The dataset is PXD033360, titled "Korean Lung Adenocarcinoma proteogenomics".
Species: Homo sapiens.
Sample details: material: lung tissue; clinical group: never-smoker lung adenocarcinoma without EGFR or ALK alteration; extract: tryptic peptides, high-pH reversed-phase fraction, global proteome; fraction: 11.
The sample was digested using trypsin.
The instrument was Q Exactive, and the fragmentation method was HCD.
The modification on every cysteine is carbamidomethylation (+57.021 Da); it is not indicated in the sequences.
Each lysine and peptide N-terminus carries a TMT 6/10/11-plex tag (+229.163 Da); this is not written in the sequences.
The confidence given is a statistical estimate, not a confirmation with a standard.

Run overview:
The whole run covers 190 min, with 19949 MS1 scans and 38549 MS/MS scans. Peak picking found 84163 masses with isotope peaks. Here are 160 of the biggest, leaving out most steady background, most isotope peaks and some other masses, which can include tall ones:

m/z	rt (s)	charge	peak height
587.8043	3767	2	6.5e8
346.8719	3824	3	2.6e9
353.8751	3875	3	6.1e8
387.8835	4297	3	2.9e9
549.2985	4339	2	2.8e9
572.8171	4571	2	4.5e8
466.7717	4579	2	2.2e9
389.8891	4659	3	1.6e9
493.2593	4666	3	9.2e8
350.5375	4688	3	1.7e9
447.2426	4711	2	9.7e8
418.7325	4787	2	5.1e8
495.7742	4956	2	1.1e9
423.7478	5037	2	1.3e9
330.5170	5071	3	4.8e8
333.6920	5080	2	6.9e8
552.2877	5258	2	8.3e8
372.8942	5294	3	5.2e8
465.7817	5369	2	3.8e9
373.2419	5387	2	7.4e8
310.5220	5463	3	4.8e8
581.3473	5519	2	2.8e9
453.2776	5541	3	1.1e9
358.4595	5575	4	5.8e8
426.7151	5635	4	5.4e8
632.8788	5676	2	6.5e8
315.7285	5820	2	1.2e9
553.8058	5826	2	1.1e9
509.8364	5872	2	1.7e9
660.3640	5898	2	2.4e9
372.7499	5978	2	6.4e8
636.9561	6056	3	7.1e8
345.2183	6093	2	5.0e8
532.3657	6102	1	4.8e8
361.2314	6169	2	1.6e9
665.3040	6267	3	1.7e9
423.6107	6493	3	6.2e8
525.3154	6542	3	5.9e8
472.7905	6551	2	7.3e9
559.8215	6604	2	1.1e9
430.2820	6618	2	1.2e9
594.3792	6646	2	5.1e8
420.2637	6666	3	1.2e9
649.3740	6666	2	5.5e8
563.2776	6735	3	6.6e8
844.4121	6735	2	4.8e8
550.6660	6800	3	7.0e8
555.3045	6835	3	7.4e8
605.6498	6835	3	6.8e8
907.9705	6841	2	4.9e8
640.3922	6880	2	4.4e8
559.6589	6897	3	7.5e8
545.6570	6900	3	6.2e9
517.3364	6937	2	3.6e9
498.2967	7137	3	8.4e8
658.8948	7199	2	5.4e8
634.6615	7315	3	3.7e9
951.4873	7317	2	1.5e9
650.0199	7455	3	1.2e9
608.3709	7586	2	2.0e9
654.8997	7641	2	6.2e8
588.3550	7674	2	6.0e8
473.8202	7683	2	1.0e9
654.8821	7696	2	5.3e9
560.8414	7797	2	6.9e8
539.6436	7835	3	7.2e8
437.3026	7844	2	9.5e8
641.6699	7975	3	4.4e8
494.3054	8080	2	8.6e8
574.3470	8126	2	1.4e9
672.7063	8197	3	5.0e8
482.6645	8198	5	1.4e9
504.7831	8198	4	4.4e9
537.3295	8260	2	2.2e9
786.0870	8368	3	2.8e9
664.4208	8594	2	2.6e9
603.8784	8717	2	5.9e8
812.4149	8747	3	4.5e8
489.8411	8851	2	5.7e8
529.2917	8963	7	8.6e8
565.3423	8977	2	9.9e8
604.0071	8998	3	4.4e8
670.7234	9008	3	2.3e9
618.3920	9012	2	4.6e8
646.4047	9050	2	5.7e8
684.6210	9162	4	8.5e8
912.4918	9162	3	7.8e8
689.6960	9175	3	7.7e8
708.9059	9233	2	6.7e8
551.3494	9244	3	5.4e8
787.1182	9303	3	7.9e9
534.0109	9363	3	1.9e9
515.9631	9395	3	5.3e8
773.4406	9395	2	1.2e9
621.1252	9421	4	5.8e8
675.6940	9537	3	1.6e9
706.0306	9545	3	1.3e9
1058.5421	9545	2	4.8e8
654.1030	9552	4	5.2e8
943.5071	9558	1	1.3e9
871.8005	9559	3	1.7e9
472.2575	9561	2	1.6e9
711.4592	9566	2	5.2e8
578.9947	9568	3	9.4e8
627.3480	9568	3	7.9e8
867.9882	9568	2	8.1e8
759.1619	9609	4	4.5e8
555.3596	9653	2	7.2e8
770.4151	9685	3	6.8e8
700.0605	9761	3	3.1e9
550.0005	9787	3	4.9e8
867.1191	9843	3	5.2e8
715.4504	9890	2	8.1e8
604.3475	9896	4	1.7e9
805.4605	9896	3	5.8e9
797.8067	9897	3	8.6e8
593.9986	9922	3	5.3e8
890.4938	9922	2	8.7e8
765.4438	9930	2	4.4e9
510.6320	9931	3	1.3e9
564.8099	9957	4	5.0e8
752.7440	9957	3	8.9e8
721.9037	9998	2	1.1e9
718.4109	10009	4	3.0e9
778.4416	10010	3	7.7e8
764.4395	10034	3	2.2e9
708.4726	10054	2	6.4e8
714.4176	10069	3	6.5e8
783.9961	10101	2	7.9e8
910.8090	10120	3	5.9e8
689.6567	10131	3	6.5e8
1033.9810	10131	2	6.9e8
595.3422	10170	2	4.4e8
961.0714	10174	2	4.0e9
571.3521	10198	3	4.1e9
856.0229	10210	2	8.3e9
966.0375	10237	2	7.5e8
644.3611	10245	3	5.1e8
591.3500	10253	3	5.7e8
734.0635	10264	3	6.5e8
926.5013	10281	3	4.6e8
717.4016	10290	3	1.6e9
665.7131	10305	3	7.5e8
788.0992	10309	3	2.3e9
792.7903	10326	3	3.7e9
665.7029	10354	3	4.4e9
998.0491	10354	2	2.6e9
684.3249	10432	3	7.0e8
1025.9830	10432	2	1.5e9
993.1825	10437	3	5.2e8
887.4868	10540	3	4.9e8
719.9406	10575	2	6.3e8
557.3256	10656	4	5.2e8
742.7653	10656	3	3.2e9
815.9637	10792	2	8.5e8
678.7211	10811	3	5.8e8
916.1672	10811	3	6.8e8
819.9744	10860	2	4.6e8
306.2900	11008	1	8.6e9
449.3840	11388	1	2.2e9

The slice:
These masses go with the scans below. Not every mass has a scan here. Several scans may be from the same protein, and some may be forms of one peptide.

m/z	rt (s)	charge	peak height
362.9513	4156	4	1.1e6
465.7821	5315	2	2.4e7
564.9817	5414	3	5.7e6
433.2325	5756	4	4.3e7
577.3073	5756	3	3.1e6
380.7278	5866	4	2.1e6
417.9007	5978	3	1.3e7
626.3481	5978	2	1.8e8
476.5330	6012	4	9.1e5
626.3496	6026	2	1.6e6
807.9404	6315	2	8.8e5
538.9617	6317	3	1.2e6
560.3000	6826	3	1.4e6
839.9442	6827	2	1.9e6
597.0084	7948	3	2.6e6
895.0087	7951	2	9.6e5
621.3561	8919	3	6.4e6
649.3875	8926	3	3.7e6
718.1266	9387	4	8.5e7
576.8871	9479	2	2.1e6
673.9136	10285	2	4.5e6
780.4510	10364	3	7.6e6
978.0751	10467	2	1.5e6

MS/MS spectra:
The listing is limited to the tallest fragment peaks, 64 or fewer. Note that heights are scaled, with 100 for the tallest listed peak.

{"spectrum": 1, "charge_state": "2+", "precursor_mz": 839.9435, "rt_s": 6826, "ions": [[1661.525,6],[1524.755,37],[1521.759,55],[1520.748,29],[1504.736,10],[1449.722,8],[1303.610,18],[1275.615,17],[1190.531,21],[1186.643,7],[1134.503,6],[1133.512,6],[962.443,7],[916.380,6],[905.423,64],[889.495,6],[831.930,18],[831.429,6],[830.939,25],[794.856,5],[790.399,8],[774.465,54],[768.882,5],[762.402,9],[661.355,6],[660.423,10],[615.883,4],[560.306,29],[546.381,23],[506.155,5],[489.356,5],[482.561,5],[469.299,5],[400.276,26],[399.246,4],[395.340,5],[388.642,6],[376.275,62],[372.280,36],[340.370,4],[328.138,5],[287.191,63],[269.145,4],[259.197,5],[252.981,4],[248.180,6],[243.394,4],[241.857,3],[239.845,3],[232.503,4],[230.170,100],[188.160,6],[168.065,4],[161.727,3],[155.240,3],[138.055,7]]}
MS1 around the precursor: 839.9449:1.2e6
Peak labels: 230.170 -> whole tag | 259.197 -> a1+ | 287.191 -> b1+ | 372.280 -> a2+ | 376.275 -> y1+ | 400.276 -> b2+ | 489.356 -> y2+ | 506.155 -> internal CTED | 546.381 -> y3+ | 560.306 -> b3+ | 660.423 -> y4+ | 661.355 -> b4+ | 762.402 -> a5+ | 774.465 -> y6+ | 790.399 -> b5+ | 830.939 -> precursor-H2O++ | 831.429 -> precursor-NH3++ | 889.495 -> y7+ | 905.423 -> b6+ | 962.443 -> b7+ | 1133.512 -> b9+ | 1190.531 -> b10+ | 1275.615 -> a11+ | 1303.610 -> b11+
Ranked matches:
* GICTEDGGNGIK	99%

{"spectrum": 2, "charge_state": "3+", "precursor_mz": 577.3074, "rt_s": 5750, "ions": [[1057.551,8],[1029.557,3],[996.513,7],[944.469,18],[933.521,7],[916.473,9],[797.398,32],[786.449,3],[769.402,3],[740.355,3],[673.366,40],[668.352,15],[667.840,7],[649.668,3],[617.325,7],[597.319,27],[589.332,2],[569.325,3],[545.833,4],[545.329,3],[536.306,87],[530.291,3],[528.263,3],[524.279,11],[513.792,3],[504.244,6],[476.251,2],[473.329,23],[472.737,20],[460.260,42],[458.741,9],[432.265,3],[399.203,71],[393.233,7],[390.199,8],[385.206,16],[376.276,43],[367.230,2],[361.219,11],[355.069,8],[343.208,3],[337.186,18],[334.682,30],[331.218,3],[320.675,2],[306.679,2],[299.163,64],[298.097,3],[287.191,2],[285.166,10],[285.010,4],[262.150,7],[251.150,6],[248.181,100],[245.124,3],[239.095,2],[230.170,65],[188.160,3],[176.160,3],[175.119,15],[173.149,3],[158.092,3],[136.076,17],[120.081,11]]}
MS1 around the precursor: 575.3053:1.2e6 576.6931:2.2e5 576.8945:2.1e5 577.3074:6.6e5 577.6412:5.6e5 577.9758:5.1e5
Peak labels: 120.081 -> immonium F | 230.170 -> whole tag | 251.150 -> internal LH | 298.097 -> internal HC | 299.163 -> b3++ | 331.218 -> b1+ | 334.682 -> b4++ | 337.186 -> y3++ | 376.276 -> y1+ | 390.199 -> b5-H2O++ | 399.203 -> b5++ | 432.265 -> a2+ | 460.260 -> b2+ | 472.737 -> b6++ | 536.306 -> y2+ | 569.325 -> a3+ | 597.319 -> b3+ | 668.352 -> b4+ | 673.366 -> y3+ | 769.402 -> a5+ | 786.449 -> y4+ | 797.398 -> b5+ | 916.473 -> a6+ | 933.521 -> y5+ | 944.469 -> b6+ | 1029.557 -> a7+ | 1057.551 -> b7+
Ranked matches:
* TEHAEFLHCK	99%

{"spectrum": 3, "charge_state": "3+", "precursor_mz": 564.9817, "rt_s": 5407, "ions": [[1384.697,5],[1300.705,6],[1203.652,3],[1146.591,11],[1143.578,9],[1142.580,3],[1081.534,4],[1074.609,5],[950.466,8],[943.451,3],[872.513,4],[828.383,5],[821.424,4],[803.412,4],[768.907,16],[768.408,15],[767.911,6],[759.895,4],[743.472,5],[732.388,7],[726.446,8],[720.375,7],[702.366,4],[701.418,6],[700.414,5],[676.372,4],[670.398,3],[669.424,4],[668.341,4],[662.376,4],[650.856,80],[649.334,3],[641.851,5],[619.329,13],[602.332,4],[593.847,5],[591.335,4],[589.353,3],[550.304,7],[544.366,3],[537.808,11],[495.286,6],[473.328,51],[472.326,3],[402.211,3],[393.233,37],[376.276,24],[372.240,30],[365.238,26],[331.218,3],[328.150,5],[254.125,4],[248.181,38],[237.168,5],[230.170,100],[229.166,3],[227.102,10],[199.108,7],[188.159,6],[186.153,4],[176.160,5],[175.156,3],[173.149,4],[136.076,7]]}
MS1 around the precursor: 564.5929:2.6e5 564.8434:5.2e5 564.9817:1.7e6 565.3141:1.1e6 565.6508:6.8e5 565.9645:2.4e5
Peak labels: 136.076 -> immonium Y | 199.108 -> internal PE-CO | 227.102 -> internal PE | 230.170 -> whole tag | 237.168 -> y2++ | 328.150 -> internal PET | 365.238 -> a1+ | 372.240 -> y5++ | 376.276 -> y1+ | 393.233 -> b1+ | 473.328 -> y2+ | 537.808 -> y8++ | 591.335 -> a3+ | 602.332 -> y9++ | 619.329 -> b3+ | 641.851 -> y10-H2O++ | 650.856 -> y10++ | 669.424 -> y4-NH3+ | 702.366 -> b4-H2O+ | 720.375 -> b4+ | 726.446 -> y5-NH3+ | 743.472 -> y5+ | 803.412 -> b5-H2O+ | 821.424 -> b5+ | 872.513 -> y6+ | 950.466 -> b6+ | 1074.609 -> y8+ | 1203.652 -> y9+ | 1300.705 -> y10+
Ranked matches:
* YPETTEGGRPK	99%

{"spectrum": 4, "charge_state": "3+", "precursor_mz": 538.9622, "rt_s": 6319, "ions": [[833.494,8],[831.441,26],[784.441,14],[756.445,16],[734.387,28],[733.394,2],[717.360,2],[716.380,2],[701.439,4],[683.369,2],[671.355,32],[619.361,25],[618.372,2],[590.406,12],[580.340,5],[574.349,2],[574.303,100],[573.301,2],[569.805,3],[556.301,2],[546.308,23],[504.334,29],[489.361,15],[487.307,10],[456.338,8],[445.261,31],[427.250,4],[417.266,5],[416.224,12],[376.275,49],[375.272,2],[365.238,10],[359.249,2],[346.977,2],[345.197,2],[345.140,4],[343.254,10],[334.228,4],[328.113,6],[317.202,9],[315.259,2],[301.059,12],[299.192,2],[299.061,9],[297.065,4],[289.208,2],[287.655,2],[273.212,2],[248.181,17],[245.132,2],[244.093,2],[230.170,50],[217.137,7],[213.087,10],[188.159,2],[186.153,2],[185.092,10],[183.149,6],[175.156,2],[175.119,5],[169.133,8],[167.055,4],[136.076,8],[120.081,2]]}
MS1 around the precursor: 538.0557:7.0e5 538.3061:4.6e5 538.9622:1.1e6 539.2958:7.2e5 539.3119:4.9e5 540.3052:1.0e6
Peak labels: 185.092 -> internal PD-CO | 213.087 -> internal PD | 230.170 -> whole tag | 244.093 -> internal DQ | 289.208 -> a1+ | 317.202 -> b1+ | 328.113 -> internal PDD | 359.249 -> y1-NH3+ | 376.275 -> y1+ | 416.224 -> y5++ | 417.266 -> a2+ | 427.250 -> b2-H2O+ | 445.261 -> b2+ | 487.307 -> y2-NH3+ | 504.334 -> y2+ | 546.308 -> a3+ | 574.303 -> b3+ | 619.361 -> y3+ | 671.355 -> b4+ | 716.380 -> y4-H2O+ | 717.360 -> y4-NH3+ | 734.387 -> y4+ | 756.445 -> a5+ | 784.441 -> b5+ | 831.441 -> y5+
Ranked matches:
* SQEPIPDDQK	99%

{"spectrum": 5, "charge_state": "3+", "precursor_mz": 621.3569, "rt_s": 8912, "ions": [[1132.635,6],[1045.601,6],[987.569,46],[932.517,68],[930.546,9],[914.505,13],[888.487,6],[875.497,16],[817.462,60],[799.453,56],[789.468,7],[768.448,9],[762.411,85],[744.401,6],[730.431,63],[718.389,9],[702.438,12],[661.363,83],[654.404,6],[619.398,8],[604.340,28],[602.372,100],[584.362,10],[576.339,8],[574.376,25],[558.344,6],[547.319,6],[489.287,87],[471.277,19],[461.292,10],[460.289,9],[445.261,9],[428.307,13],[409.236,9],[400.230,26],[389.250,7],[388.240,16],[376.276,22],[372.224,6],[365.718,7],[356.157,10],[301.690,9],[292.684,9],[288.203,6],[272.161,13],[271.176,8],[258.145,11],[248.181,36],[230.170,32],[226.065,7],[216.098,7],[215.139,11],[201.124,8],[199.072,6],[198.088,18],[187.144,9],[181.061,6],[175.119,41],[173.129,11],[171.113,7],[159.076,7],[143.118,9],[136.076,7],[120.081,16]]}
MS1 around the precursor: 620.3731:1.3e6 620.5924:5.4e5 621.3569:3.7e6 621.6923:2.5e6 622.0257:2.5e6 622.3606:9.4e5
Peak labels: 143.118 -> internal LG-CO | 159.076 -> internal TG | 171.113 -> internal LG | 173.129 -> internal SL-CO | 175.119 -> y1+ | 187.144 -> internal TL-CO | 198.088 -> internal QS-H2O | 201.124 -> internal SL | 215.139 -> internal TL | 216.098 -> internal QS | 230.170 -> whole tag | 258.145 -> internal SLG | 271.176 -> y2-NH3+ | 272.161 -> internal GLT | 288.203 -> y2+ | 372.224 -> y3-NH3+ | 388.240 -> b2+ | 389.250 -> y3+ | 460.289 -> y4+ | 461.292 -> a3+ | 471.277 -> b3-H2O+ | 489.287 -> b3+ | 547.319 -> y5+ | 574.376 -> a4+ | 584.362 -> b4-H2O+ | 602.372 -> b4+ | 604.340 -> y6+ | 661.363 -> y7+ | 702.438 -> a5+ | 730.431 -> b5+ | 744.401 -> y8-H2O+ | 762.411 -> y8+ | 789.468 -> a6+ | 799.453 -> b6-H2O+ | 817.462 -> b6+ | 875.497 -> y9+ | 914.505 -> y10-H2O+ | 930.546 -> b7+ | 932.517 -> y10+ | 987.569 -> b8+ | 1045.601 -> y11+ | 1132.635 -> y12+
Ranked matches:
* GTTLQSLGLTGGSATIR	99%

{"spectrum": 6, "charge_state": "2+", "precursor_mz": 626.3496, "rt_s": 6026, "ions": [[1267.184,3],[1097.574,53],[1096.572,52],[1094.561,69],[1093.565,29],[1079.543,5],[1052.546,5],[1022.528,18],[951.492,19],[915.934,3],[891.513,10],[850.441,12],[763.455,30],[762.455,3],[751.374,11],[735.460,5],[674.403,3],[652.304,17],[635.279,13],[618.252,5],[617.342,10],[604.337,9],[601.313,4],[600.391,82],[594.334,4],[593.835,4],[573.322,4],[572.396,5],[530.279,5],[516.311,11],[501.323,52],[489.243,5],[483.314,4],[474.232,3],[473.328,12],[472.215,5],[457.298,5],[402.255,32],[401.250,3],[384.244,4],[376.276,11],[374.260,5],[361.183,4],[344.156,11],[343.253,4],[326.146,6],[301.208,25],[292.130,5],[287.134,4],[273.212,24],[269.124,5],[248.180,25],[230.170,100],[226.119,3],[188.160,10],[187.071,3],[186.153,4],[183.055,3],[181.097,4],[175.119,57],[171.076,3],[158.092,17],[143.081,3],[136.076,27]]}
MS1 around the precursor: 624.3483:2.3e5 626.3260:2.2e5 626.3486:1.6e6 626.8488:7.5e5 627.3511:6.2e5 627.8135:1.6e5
Peak labels: 136.076 -> immonium Y | 158.092 -> y1-NH3+ | 175.119 -> y1+ | 187.071 -> internal GE | 230.170 -> whole tag | 273.212 -> a1+ | 287.134 -> y2-NH3+ | 292.130 -> internal YQ | 301.208 -> b1+ | 344.156 -> y3-NH3+ | 361.183 -> y3+ | 374.260 -> a2+ | 384.244 -> b2-H2O+ | 402.255 -> b2+ | 472.215 -> y4-NH3+ | 473.328 -> a3+ | 483.314 -> b3-H2O+ | 489.243 -> y4+ | 501.323 -> b3+ | 572.396 -> a4+ | 600.391 -> b4+ | 617.342 -> precursor-H2O++ | 635.279 -> y5-NH3+ | 652.304 -> y5+ | 735.460 -> a5+ | 751.374 -> y6+ | 763.455 -> b5+ | 850.441 -> y7+ | 891.513 -> b6+ | 951.492 -> y8+
Ranked matches:
* ATVVYQGER	99%

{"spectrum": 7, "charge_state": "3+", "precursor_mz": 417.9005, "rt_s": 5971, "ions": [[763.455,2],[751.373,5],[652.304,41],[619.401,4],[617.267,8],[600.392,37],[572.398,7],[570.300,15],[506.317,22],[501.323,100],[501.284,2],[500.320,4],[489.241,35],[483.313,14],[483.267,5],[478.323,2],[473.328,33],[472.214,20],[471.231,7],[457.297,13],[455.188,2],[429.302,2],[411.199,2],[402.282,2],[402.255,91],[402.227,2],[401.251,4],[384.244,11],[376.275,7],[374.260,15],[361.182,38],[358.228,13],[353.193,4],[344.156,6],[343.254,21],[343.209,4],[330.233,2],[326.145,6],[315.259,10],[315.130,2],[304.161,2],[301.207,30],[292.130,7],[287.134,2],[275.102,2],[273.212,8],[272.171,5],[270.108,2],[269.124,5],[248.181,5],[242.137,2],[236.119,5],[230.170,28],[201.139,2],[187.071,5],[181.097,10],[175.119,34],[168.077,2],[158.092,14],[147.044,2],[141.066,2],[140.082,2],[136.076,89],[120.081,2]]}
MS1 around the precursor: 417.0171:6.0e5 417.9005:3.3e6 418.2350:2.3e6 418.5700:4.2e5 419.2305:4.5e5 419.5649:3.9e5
Same neutral mass as scan 6, at another charge. Recurring here: that scan's b3+, b4+, b5+, y1+, y3+, y4+, y5+ and y6+.
Peak labels: 136.076 -> immonium Y | 158.092 -> y1-NH3+ | 175.119 -> y1+ | 181.097 -> y3++ | 187.071 -> internal GE | 230.170 -> whole tag | 236.119 -> y4-H2O++ | 273.212 -> a1+ | 287.134 -> y2-NH3+ | 292.130 -> internal YQ | 301.207 -> b1+ | 304.161 -> y2+ | 315.130 -> internal QGE | 344.156 -> y3-NH3+ | 361.182 -> y3+ | 374.260 -> a2+ | 384.244 -> b2-H2O+ | 402.255 -> b2+ | 471.231 -> y4-H2O+ | 472.214 -> y4-NH3+ | 473.328 -> a3+ | 483.313 -> b3-H2O+ | 489.241 -> y4+ | 501.323 -> b3+ | 572.398 -> a4+ | 600.392 -> b4+ | 652.304 -> y5+ | 751.373 -> y6+ | 763.455 -> b5+
Ranked matches:
* ATVVYQGER	99%

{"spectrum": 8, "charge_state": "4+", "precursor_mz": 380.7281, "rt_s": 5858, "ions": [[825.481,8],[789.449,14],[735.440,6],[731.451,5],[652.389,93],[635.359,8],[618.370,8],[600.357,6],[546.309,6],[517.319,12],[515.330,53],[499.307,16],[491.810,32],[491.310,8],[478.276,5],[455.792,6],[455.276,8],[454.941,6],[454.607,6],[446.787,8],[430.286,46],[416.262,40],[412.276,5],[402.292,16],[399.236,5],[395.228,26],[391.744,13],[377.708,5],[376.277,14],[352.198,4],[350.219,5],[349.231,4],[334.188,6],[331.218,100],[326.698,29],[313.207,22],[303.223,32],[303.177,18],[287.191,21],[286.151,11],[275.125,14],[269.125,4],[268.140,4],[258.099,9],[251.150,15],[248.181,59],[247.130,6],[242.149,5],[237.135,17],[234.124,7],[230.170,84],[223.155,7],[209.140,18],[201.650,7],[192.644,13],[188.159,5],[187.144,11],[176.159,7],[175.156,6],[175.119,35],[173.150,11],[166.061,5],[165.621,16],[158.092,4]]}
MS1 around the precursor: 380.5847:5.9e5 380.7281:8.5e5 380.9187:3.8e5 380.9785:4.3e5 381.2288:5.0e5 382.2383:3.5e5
Peak labels: 158.092 -> y1-NH3+ | 175.119 -> y1+ | 209.140 -> internal HV-CO | 223.155 -> internal LH-CO | 230.170 -> whole tag | 237.135 -> internal HV | 242.149 -> internal LQ | 247.130 -> internal HH-CO | 251.150 -> internal LH | 275.125 -> internal HH | 286.151 -> y2-NH3+ | 303.177 -> y2+ | 303.223 -> a1+ | 326.698 -> y5++ | 331.218 -> b1+ | 334.188 -> internal TLH-H2O | 350.219 -> internal HVL | 352.198 -> internal TLH | 395.228 -> y6++ | 399.236 -> y3-NH3+ | 402.292 -> a2+ | 412.276 -> b2-H2O+ | 416.262 -> y3+ | 430.286 -> b2+ | 478.276 -> internal HVLQ | 499.307 -> b3-H2O+ | 515.330 -> y4+ | 517.319 -> b3+ | 600.357 -> b4-H2O+ | 618.370 -> b4+ | 635.359 -> y5-NH3+ | 652.389 -> y5+ | 731.451 -> b5+ | 789.449 -> y6+
Ranked matches:
* TVSTLHHVLQR	99%

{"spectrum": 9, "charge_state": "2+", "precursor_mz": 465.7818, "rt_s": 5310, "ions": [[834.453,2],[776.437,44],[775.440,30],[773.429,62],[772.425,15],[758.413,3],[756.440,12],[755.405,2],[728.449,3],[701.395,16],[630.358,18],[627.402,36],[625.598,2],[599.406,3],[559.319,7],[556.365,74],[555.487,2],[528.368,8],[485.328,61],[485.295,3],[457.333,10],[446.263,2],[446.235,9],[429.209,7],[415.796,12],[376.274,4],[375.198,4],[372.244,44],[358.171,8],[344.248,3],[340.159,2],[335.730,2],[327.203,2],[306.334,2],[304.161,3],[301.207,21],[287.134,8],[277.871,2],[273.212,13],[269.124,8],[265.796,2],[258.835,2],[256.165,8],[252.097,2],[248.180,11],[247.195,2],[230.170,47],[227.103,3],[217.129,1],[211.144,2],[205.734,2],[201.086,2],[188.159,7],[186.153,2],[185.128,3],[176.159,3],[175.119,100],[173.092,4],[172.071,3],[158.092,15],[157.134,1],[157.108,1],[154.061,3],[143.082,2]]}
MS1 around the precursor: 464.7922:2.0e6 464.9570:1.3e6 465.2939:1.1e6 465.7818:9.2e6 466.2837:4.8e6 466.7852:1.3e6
Peak labels: 143.082 -> internal AA | 157.108 -> y1-H2O+ | 157.134 -> internal AL-CO | 158.092 -> y1-NH3+ | 173.092 -> internal AE-CO | 175.119 -> y1+ | 185.128 -> internal AL | 201.086 -> internal AE | 230.170 -> whole tag | 256.165 -> internal ALA | 273.212 -> a1+ | 287.134 -> y2-NH3+ | 301.207 -> b1+ | 304.161 -> y2+ | 327.203 -> internal ALAA | 344.248 -> a2+ | 358.171 -> y3-NH3+ | 372.244 -> b2+ | 375.198 -> y3+ | 429.209 -> y4-NH3+ | 446.235 -> y4+ | 457.333 -> a3+ | 485.328 -> b3+ | 528.368 -> a4+ | 556.365 -> b4+ | 559.319 -> y5+ | 599.406 -> a5+ | 627.402 -> b5+ | 630.358 -> y6+ | 728.449 -> a6+ | 756.440 -> b6+
Ranked matches:
* AALAAER	99%

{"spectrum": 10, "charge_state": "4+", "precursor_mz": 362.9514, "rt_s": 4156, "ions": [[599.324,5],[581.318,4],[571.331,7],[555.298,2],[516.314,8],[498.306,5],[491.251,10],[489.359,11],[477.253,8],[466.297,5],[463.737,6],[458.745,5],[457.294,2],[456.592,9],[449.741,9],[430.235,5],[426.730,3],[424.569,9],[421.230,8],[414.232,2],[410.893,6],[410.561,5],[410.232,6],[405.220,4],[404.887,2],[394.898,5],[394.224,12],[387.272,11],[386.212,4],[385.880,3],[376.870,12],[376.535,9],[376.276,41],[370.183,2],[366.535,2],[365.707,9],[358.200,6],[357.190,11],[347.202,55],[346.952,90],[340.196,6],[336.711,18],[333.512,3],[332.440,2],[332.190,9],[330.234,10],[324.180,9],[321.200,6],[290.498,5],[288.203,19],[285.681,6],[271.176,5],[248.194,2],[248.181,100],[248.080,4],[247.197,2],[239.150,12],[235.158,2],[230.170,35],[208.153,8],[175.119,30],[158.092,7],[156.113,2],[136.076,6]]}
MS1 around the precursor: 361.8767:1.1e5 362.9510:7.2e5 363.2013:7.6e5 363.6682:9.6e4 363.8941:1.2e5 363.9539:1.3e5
Peak labels: 158.092 -> y1-NH3+ | 175.119 -> y1+ | 230.170 -> whole tag | 271.176 -> y2-NH3+ | 288.203 -> y2+ | 336.711 -> y5++ | 346.952 -> precursor-CH4SO++++ | 347.202 -> precursor-CH4SO++++ isotope | 358.200 -> y8+++ | 387.272 -> y3+ | 394.224 -> y6++ | 449.741 -> y7-H2O++ | 458.745 -> y7++ | 498.306 -> y4-H2O+ | 516.314 -> y4+
Ranked matches:
* M[Oxidation]REDREVLR	99%

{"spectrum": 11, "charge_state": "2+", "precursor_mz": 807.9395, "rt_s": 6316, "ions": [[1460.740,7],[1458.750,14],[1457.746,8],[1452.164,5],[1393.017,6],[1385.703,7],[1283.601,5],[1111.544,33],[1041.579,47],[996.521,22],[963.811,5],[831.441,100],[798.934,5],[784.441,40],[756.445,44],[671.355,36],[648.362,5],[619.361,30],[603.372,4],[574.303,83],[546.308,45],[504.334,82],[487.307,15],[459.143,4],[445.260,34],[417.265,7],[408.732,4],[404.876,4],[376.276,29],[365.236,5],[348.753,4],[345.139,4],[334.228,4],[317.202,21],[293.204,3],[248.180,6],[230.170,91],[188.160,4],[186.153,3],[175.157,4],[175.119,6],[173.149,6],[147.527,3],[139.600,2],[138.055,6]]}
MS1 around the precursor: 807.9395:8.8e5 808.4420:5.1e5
The same neutral mass as scan 4, in a different charge state and at about the same time. Recurring here: that scan's b2+, b3+, b4+, b5+, y1+, y2+, y3+ and y5+.
Peak labels: 230.170 -> whole tag | 317.202 -> b1+ | 376.276 -> y1+ | 417.265 -> a2+ | 445.260 -> b2+ | 487.307 -> y2-NH3+ | 504.334 -> y2+ | 546.308 -> a3+ | 574.303 -> b3+ | 619.361 -> y3+ | 671.355 -> b4+ | 756.445 -> a5+ | 784.441 -> b5+ | 798.934 -> precursor-H2O++ | 831.441 -> y5+ | 996.521 -> b7+ | 1041.579 -> y7+ | 1111.544 -> b8+
Ranked matches:
* SQEPIPDDQK	99%

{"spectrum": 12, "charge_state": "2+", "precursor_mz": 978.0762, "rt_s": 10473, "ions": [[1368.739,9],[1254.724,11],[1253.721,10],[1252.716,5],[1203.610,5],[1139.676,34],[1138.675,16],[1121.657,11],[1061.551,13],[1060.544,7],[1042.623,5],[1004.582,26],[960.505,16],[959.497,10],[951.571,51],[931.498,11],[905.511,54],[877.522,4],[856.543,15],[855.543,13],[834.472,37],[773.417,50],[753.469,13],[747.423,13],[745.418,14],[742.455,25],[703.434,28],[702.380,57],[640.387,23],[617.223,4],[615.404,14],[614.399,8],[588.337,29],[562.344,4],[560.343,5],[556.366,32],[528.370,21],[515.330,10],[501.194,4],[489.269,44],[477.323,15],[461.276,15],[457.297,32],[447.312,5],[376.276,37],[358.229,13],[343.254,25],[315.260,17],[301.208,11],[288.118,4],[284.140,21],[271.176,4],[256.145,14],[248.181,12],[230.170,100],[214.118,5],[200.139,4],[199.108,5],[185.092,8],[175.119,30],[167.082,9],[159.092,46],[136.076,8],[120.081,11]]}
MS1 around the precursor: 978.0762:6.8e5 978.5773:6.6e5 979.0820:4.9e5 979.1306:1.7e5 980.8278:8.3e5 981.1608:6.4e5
Peak labels: 120.081 -> immonium F | 136.076 -> immonium Y | 230.170 -> whole tag | 315.260 -> a1+ | 343.254 -> b1+ | 376.276 -> y1+ | 457.297 -> b2+ | 477.323 -> y2+ | 528.370 -> a3+ | 556.366 -> b3+ | 640.387 -> y3+ | 703.434 -> b4+ | 753.469 -> y4+ | 834.472 -> b5+ | 877.522 -> a6+ | 905.511 -> b6+ | 951.571 -> y6+ | 1004.582 -> b7+ | 1252.716 -> y9+
Ranked matches:
* INVFMAVPTIYTK	99%

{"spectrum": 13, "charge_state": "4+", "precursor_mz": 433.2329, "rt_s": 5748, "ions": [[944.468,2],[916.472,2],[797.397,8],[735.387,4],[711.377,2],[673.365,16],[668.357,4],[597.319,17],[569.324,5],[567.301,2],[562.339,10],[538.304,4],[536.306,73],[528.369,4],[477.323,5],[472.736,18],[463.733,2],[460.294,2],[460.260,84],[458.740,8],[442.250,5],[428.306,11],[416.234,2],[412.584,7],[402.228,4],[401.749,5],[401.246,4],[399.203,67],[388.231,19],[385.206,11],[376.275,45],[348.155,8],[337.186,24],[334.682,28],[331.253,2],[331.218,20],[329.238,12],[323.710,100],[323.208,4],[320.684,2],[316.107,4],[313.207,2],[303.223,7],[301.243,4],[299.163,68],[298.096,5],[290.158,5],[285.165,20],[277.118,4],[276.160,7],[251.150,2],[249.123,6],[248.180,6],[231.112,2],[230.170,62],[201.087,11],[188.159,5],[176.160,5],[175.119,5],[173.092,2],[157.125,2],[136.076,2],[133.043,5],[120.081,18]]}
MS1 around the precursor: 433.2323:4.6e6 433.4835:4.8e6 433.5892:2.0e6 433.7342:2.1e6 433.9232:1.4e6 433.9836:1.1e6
The same neutral mass as scan 2, at another charge and at about the same time. Shared peaks include that scan's b5+, b5++, b6+, b6++, y1+, y2+, y3+ and y3++.
Peak labels: 120.081 -> immonium F | 133.043 -> immonium C(cam) | 173.092 -> internal AE-CO | 201.087 -> internal AE | 230.170 -> whole tag | 249.123 -> internal EF-CO | 251.150 -> internal LH | 277.118 -> internal EF | 290.158 -> b3-H2O++ | 298.096 -> internal HC | 299.163 -> b3++ | 303.223 -> a1+ | 331.218 -> b1+ | 334.682 -> b4++ | 337.186 -> y3++ | 348.155 -> internal AEF | 376.275 -> y1+ | 399.203 -> b5++ | 442.250 -> b2-H2O+ | 460.260 -> b2+ | 463.733 -> b6-H2O++ | 472.736 -> b6++ | 536.306 -> y2+ | 567.301 -> y7++ | 569.324 -> a3+ | 597.319 -> b3+ | 668.357 -> b4+ | 673.365 -> y3+ | 797.397 -> b5+ | 916.472 -> a6+ | 944.468 -> b6+
Ranked matches:
* TEHAEFLHCK	99%

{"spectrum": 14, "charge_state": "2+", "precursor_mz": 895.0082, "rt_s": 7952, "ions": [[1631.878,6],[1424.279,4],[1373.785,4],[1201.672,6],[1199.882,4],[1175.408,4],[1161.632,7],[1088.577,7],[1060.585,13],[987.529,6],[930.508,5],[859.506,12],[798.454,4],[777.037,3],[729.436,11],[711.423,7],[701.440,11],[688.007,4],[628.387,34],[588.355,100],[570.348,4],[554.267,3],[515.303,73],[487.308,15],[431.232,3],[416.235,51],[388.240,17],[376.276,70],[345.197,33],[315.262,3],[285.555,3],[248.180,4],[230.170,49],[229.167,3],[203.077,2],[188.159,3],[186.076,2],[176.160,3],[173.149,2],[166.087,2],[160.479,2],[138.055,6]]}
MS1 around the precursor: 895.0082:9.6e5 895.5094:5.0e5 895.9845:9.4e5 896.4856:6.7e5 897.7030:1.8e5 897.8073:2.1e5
Peak labels: 230.170 -> whole tag | 345.197 -> b1+ | 376.276 -> y1+ | 388.240 -> a2+ | 416.235 -> b2+ | 487.308 -> a3+ | 515.303 -> b3+ | 570.348 -> y3-H2O+ | 588.355 -> y3+ | 628.387 -> b4+ | 701.440 -> y4+ | 711.423 -> b5-H2O+ | 729.436 -> b5+ | 798.454 -> b6-H2O+ | 859.506 -> y6+ | 930.508 -> b7+ | 987.529 -> b8+ | 1060.585 -> y8+ | 1088.577 -> b9+ | 1161.632 -> y9+ | 1201.672 -> b10+ | 1373.785 -> y11+
Ranked matches:
* DAVITSNGTLPDK	99%

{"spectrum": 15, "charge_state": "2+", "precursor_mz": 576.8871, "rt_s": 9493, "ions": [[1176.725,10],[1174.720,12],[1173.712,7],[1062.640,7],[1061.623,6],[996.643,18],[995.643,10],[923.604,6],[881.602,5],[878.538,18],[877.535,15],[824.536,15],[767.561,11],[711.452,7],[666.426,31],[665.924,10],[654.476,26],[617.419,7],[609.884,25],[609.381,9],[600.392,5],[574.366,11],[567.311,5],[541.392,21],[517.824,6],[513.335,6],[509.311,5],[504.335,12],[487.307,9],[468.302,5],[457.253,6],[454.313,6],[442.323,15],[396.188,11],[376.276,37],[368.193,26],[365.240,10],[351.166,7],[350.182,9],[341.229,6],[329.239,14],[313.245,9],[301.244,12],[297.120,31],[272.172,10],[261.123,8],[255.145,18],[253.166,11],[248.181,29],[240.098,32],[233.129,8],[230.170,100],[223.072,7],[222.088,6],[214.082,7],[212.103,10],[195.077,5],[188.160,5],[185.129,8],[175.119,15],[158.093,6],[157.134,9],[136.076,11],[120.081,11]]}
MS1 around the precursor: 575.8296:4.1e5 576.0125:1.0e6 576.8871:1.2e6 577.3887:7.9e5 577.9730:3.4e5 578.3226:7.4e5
Peak labels: 158.093 -> y1-NH3+ | 175.119 -> y1+ | 230.170 -> whole tag | 255.145 -> y2-NH3+ | 272.172 -> y2+ | 301.244 -> a1+ | 329.239 -> b1+ | 442.323 -> b2+ | 541.392 -> b3+ | 654.476 -> b4+ | 711.452 -> y6+ | 767.561 -> b5+ | 824.536 -> y7+ | 881.602 -> b6+
Ranked matches:
* VLVLLNPR	99%

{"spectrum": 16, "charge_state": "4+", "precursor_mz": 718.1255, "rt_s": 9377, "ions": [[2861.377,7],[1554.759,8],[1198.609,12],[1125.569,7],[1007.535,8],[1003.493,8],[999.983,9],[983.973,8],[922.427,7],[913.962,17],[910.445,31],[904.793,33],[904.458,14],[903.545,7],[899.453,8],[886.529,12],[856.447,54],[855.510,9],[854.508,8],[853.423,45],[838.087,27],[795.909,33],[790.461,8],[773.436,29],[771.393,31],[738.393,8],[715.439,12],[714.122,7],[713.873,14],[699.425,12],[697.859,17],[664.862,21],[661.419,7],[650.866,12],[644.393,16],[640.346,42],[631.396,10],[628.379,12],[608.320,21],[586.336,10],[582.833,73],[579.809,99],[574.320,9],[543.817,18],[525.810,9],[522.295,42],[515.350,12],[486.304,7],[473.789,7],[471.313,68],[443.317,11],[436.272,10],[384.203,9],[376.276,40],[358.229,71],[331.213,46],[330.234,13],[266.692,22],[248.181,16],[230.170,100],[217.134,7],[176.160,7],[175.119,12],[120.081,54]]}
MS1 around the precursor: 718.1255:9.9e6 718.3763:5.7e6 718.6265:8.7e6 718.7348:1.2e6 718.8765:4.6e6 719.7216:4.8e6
Peak labels: 120.081 -> immonium F | 230.170 -> whole tag | 266.692 -> y2++ | 330.234 -> a1+ | 331.213 -> y3++ | 358.229 -> b1+ | 376.276 -> y1+ | 436.272 -> b5++ | 443.317 -> a2+ | 471.313 -> b2+ | 515.350 -> y2-NH3+ | 522.295 -> b7++ | 525.810 -> y6++ | 574.320 -> y7-NH3++ | 579.809 -> b8++ | 582.833 -> y7++ | 608.320 -> b9++ | 640.346 -> y8++ | 644.393 -> y3-NH3+ | 661.419 -> y3+ | 664.862 -> b10++ | 697.859 -> y9++ | 713.873 -> precursor-NH3++++ | 714.122 -> precursor-NH3++++ isotope | 715.439 -> b4+ | 738.393 -> b11++ | 771.393 -> y10++ | 773.436 -> y4-NH3+ | 790.461 -> y4+ | 795.909 -> b12++ | 838.087 -> y19+++ | 853.423 -> b13++ | 854.508 -> b5-NH3+ | 856.447 -> y12++ | 903.545 -> y5+ | 910.445 -> b14++ | 913.962 -> y13++ | 983.973 -> b15++ | 999.983 -> y15++ | 1198.609 -> b9-NH3+
Ranked matches:
* QLPFRGDDGIFDDNFIEERK	99%

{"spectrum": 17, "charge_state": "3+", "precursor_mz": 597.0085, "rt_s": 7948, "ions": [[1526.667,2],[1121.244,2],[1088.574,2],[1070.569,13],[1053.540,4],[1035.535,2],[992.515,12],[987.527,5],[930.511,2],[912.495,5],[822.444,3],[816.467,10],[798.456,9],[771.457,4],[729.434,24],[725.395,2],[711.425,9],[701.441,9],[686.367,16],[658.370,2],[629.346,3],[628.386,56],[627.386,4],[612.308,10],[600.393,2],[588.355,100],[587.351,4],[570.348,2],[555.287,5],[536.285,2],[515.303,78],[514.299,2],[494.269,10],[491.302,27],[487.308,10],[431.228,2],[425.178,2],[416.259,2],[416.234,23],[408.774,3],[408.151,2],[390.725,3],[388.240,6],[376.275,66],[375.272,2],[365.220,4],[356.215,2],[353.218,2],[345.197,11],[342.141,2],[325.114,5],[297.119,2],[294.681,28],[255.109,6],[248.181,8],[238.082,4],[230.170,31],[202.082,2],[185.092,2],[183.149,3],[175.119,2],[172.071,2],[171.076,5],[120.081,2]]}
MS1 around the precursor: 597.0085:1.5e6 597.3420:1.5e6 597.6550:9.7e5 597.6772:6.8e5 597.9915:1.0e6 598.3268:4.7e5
The same neutral mass as scan 14, at another charge and at about the same time. Recurring here: that scan's b4+, b5+, b7+, b8+, b9+, y1+, y3+ and y4+.
Peak labels: 172.071 -> internal NG | 202.082 -> internal SN | 230.170 -> whole tag | 294.681 -> y3++ | 345.197 -> b1+ | 376.275 -> y1+ | 388.240 -> a2+ | 416.234 -> b2+ | 487.308 -> a3+ | 491.302 -> y2+ | 515.303 -> b3+ | 570.348 -> y3-H2O+ | 588.355 -> y3+ | 600.393 -> a4+ | 628.386 -> b4+ | 629.346 -> y10-NH3++ | 701.441 -> y4+ | 711.425 -> b5-H2O+ | 729.434 -> b5+ | 798.456 -> b6-H2O+ | 816.467 -> b6+ | 912.495 -> b7-H2O+ | 930.511 -> b7+ | 987.527 -> b8+ | 1070.569 -> b9-H2O+ | 1088.574 -> b9+
Ranked matches:
* DAVITSNGTLPDK	99%

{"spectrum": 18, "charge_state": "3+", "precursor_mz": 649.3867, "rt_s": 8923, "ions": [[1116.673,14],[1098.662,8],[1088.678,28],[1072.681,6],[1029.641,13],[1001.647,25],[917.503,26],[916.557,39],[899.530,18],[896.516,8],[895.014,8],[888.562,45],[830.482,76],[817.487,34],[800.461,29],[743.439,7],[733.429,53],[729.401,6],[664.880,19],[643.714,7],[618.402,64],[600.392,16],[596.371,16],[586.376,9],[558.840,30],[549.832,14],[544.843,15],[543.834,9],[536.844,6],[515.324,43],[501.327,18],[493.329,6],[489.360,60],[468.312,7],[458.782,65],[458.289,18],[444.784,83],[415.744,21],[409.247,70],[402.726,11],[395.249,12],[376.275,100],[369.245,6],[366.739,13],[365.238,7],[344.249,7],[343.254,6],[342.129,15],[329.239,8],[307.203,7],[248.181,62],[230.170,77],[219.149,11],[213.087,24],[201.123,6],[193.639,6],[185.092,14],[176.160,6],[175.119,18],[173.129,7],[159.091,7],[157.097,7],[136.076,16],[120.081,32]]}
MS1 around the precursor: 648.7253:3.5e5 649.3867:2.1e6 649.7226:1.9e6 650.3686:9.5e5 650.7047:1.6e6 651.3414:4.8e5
Peak labels: 120.081 -> immonium F | 157.097 -> internal GV | 173.129 -> internal LS-CO | 185.092 -> internal SP | 193.639 -> b1++ | 201.123 -> internal LS | 213.087 -> internal PD | 230.170 -> whole tag | 307.203 -> b3++ | 342.129 -> internal PDE | 376.275 -> y1+ | 409.247 -> b5++ | 415.744 -> y5++ | 458.782 -> b6++ | 468.312 -> b2-NH3+ | 489.360 -> y2+ | 515.324 -> b7++ | 549.832 -> b8-H2O++ | 558.840 -> b8++ | 596.371 -> b3-NH3+ | 600.392 -> y3-H2O+ | 618.402 -> y3+ | 643.714 -> precursor-NH3+++ | 664.880 -> b10++ | 729.401 -> b11++ | 733.429 -> y4+ | 743.439 -> b4-NH3+ | 800.461 -> b5-NH3+ | 817.487 -> b5+ | 830.482 -> y5+ | 888.562 -> a6+ | 899.530 -> b6-NH3+ | 916.557 -> b6+ | 1001.647 -> a7+ | 1029.641 -> b7+ | 1088.678 -> a8+ | 1098.662 -> b8-H2O+ | 1116.673 -> b8+
Ranked matches:
* RVQFGVLSPDELK	99%

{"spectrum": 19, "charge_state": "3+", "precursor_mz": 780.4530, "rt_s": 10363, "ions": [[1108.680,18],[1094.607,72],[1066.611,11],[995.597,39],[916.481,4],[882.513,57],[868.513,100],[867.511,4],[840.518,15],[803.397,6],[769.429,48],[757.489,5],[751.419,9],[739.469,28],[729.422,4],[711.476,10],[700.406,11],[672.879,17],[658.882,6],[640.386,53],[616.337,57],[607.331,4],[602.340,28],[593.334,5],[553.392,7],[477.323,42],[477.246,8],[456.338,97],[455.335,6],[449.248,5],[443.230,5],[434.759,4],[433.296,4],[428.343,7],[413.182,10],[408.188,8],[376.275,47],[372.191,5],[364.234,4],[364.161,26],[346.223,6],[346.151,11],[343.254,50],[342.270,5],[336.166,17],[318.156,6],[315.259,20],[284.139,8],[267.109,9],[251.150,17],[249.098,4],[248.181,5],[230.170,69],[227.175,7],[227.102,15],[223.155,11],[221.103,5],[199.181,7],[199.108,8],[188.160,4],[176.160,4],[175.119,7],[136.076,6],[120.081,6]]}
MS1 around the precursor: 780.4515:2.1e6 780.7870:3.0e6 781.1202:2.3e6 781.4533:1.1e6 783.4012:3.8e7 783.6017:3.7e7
Peak labels: 136.076 -> immonium Y | 199.108 -> internal EP-CO | 199.181 -> internal LI-CO | 223.155 -> internal HL-CO | 227.102 -> internal EP | 227.175 -> internal LI | 230.170 -> whole tag | 249.098 -> internal EH-H2O | 251.150 -> internal HL | 267.109 -> internal EH | 284.139 -> internal PW | 315.259 -> a1+ | 343.254 -> b1+ | 346.151 -> internal PEH-H2O | 364.161 -> internal PEH | 364.234 -> internal HLI | 376.275 -> y1+ | 413.182 -> internal PWE | 428.343 -> a2+ | 456.338 -> b2+ | 477.246 -> internal PEHL | 477.323 -> y2+ | 553.392 -> b3+ | 607.331 -> b8-H2O++ | 616.337 -> b8++ | 640.386 -> y3+ | 672.879 -> b9++ | 711.476 -> a4+ | 729.422 -> b10++ | 739.469 -> b4+ | 751.419 -> y4-H2O+ | 769.429 -> y4+ | 840.518 -> a5+ | 868.513 -> b5+ | 882.513 -> y5+ | 995.597 -> y6+ | 1066.611 -> a7+ | 1094.607 -> b7+ | 1108.680 -> y7+
Ranked matches:
* ILPWEPEHLILEYTK	99%

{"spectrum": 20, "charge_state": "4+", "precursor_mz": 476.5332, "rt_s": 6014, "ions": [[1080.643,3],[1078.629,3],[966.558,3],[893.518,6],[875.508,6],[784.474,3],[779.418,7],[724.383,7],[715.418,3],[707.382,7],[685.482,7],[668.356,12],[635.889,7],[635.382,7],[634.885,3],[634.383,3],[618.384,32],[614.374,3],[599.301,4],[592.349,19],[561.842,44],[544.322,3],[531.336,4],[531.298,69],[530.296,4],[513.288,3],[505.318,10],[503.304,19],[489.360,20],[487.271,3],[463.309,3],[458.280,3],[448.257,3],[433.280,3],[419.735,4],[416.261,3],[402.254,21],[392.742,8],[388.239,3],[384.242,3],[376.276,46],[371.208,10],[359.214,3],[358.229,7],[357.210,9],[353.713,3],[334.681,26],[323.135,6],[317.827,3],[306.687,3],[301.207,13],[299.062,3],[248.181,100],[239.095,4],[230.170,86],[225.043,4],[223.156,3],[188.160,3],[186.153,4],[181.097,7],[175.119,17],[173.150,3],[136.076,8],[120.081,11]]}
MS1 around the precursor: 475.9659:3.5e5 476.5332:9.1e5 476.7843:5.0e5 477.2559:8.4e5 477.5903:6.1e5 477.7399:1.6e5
Peak labels: no assignments
Ranked matches: unknown

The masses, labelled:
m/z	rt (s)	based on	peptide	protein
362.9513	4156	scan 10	M[Oxidation]REDREVLR	POLR2A
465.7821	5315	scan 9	AALAAER	DNM2 (or a close relative)
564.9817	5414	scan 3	YPETTEGGRPK	POLR2A
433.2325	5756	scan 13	TEHAEFLHCK	DNM2
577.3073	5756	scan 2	TEHAEFLHCK	DNM2
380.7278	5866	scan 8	TVSTLHHVLQR	PDXK
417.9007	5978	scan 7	ATVVYQGER	APOH
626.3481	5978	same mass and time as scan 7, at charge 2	ATVVYQGER	APOH
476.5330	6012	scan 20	unassigned	-
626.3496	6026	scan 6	ATVVYQGER	APOH
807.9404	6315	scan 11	SQEPIPDDQK	MTDH
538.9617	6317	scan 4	SQEPIPDDQK	MTDH
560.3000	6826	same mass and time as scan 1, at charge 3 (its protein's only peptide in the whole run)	GICTEDGGNGIK	JAK1 (rests on one peptide)
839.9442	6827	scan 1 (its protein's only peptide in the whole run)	GICTEDGGNGIK	JAK1 (rests on one peptide)
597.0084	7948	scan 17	DAVITSNGTLPDK	AASS
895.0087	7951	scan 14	DAVITSNGTLPDK	AASS
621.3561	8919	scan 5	GTTLQSLGLTGGSATIR	ASPSCR1
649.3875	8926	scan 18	RVQFGVLSPDELK	POLR2A
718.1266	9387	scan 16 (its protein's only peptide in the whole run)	QLPFRGDDGIFDDNFIEERK	SNX3 (rests on one peptide)
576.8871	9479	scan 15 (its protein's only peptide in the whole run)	VLVLLNPR	SPHK1 (rests on one peptide)
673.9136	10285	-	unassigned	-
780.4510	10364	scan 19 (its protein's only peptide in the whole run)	ILPWEPEHLILEYTK	MIGA1 (rests on one peptide)
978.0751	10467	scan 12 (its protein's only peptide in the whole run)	INVFMAVPTIYTK	ACSF3 (rests on one peptide)

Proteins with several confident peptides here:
- Scans 2, 9 and 13: 2 peptides of Dynamin-2 (DNM2, P50570). These scans cover residues 78-87 and 250-256 of its 870 residues. 1 of the peptides could also come from a close relative.
- Scans 3, 10 and 18: 3 peptides of DNA-directed RNA polymerase II subunit RPB1 (POLR2A, P24928). These scans cover residues 20-32, 43-53 and 959-967 of its 1970 residues.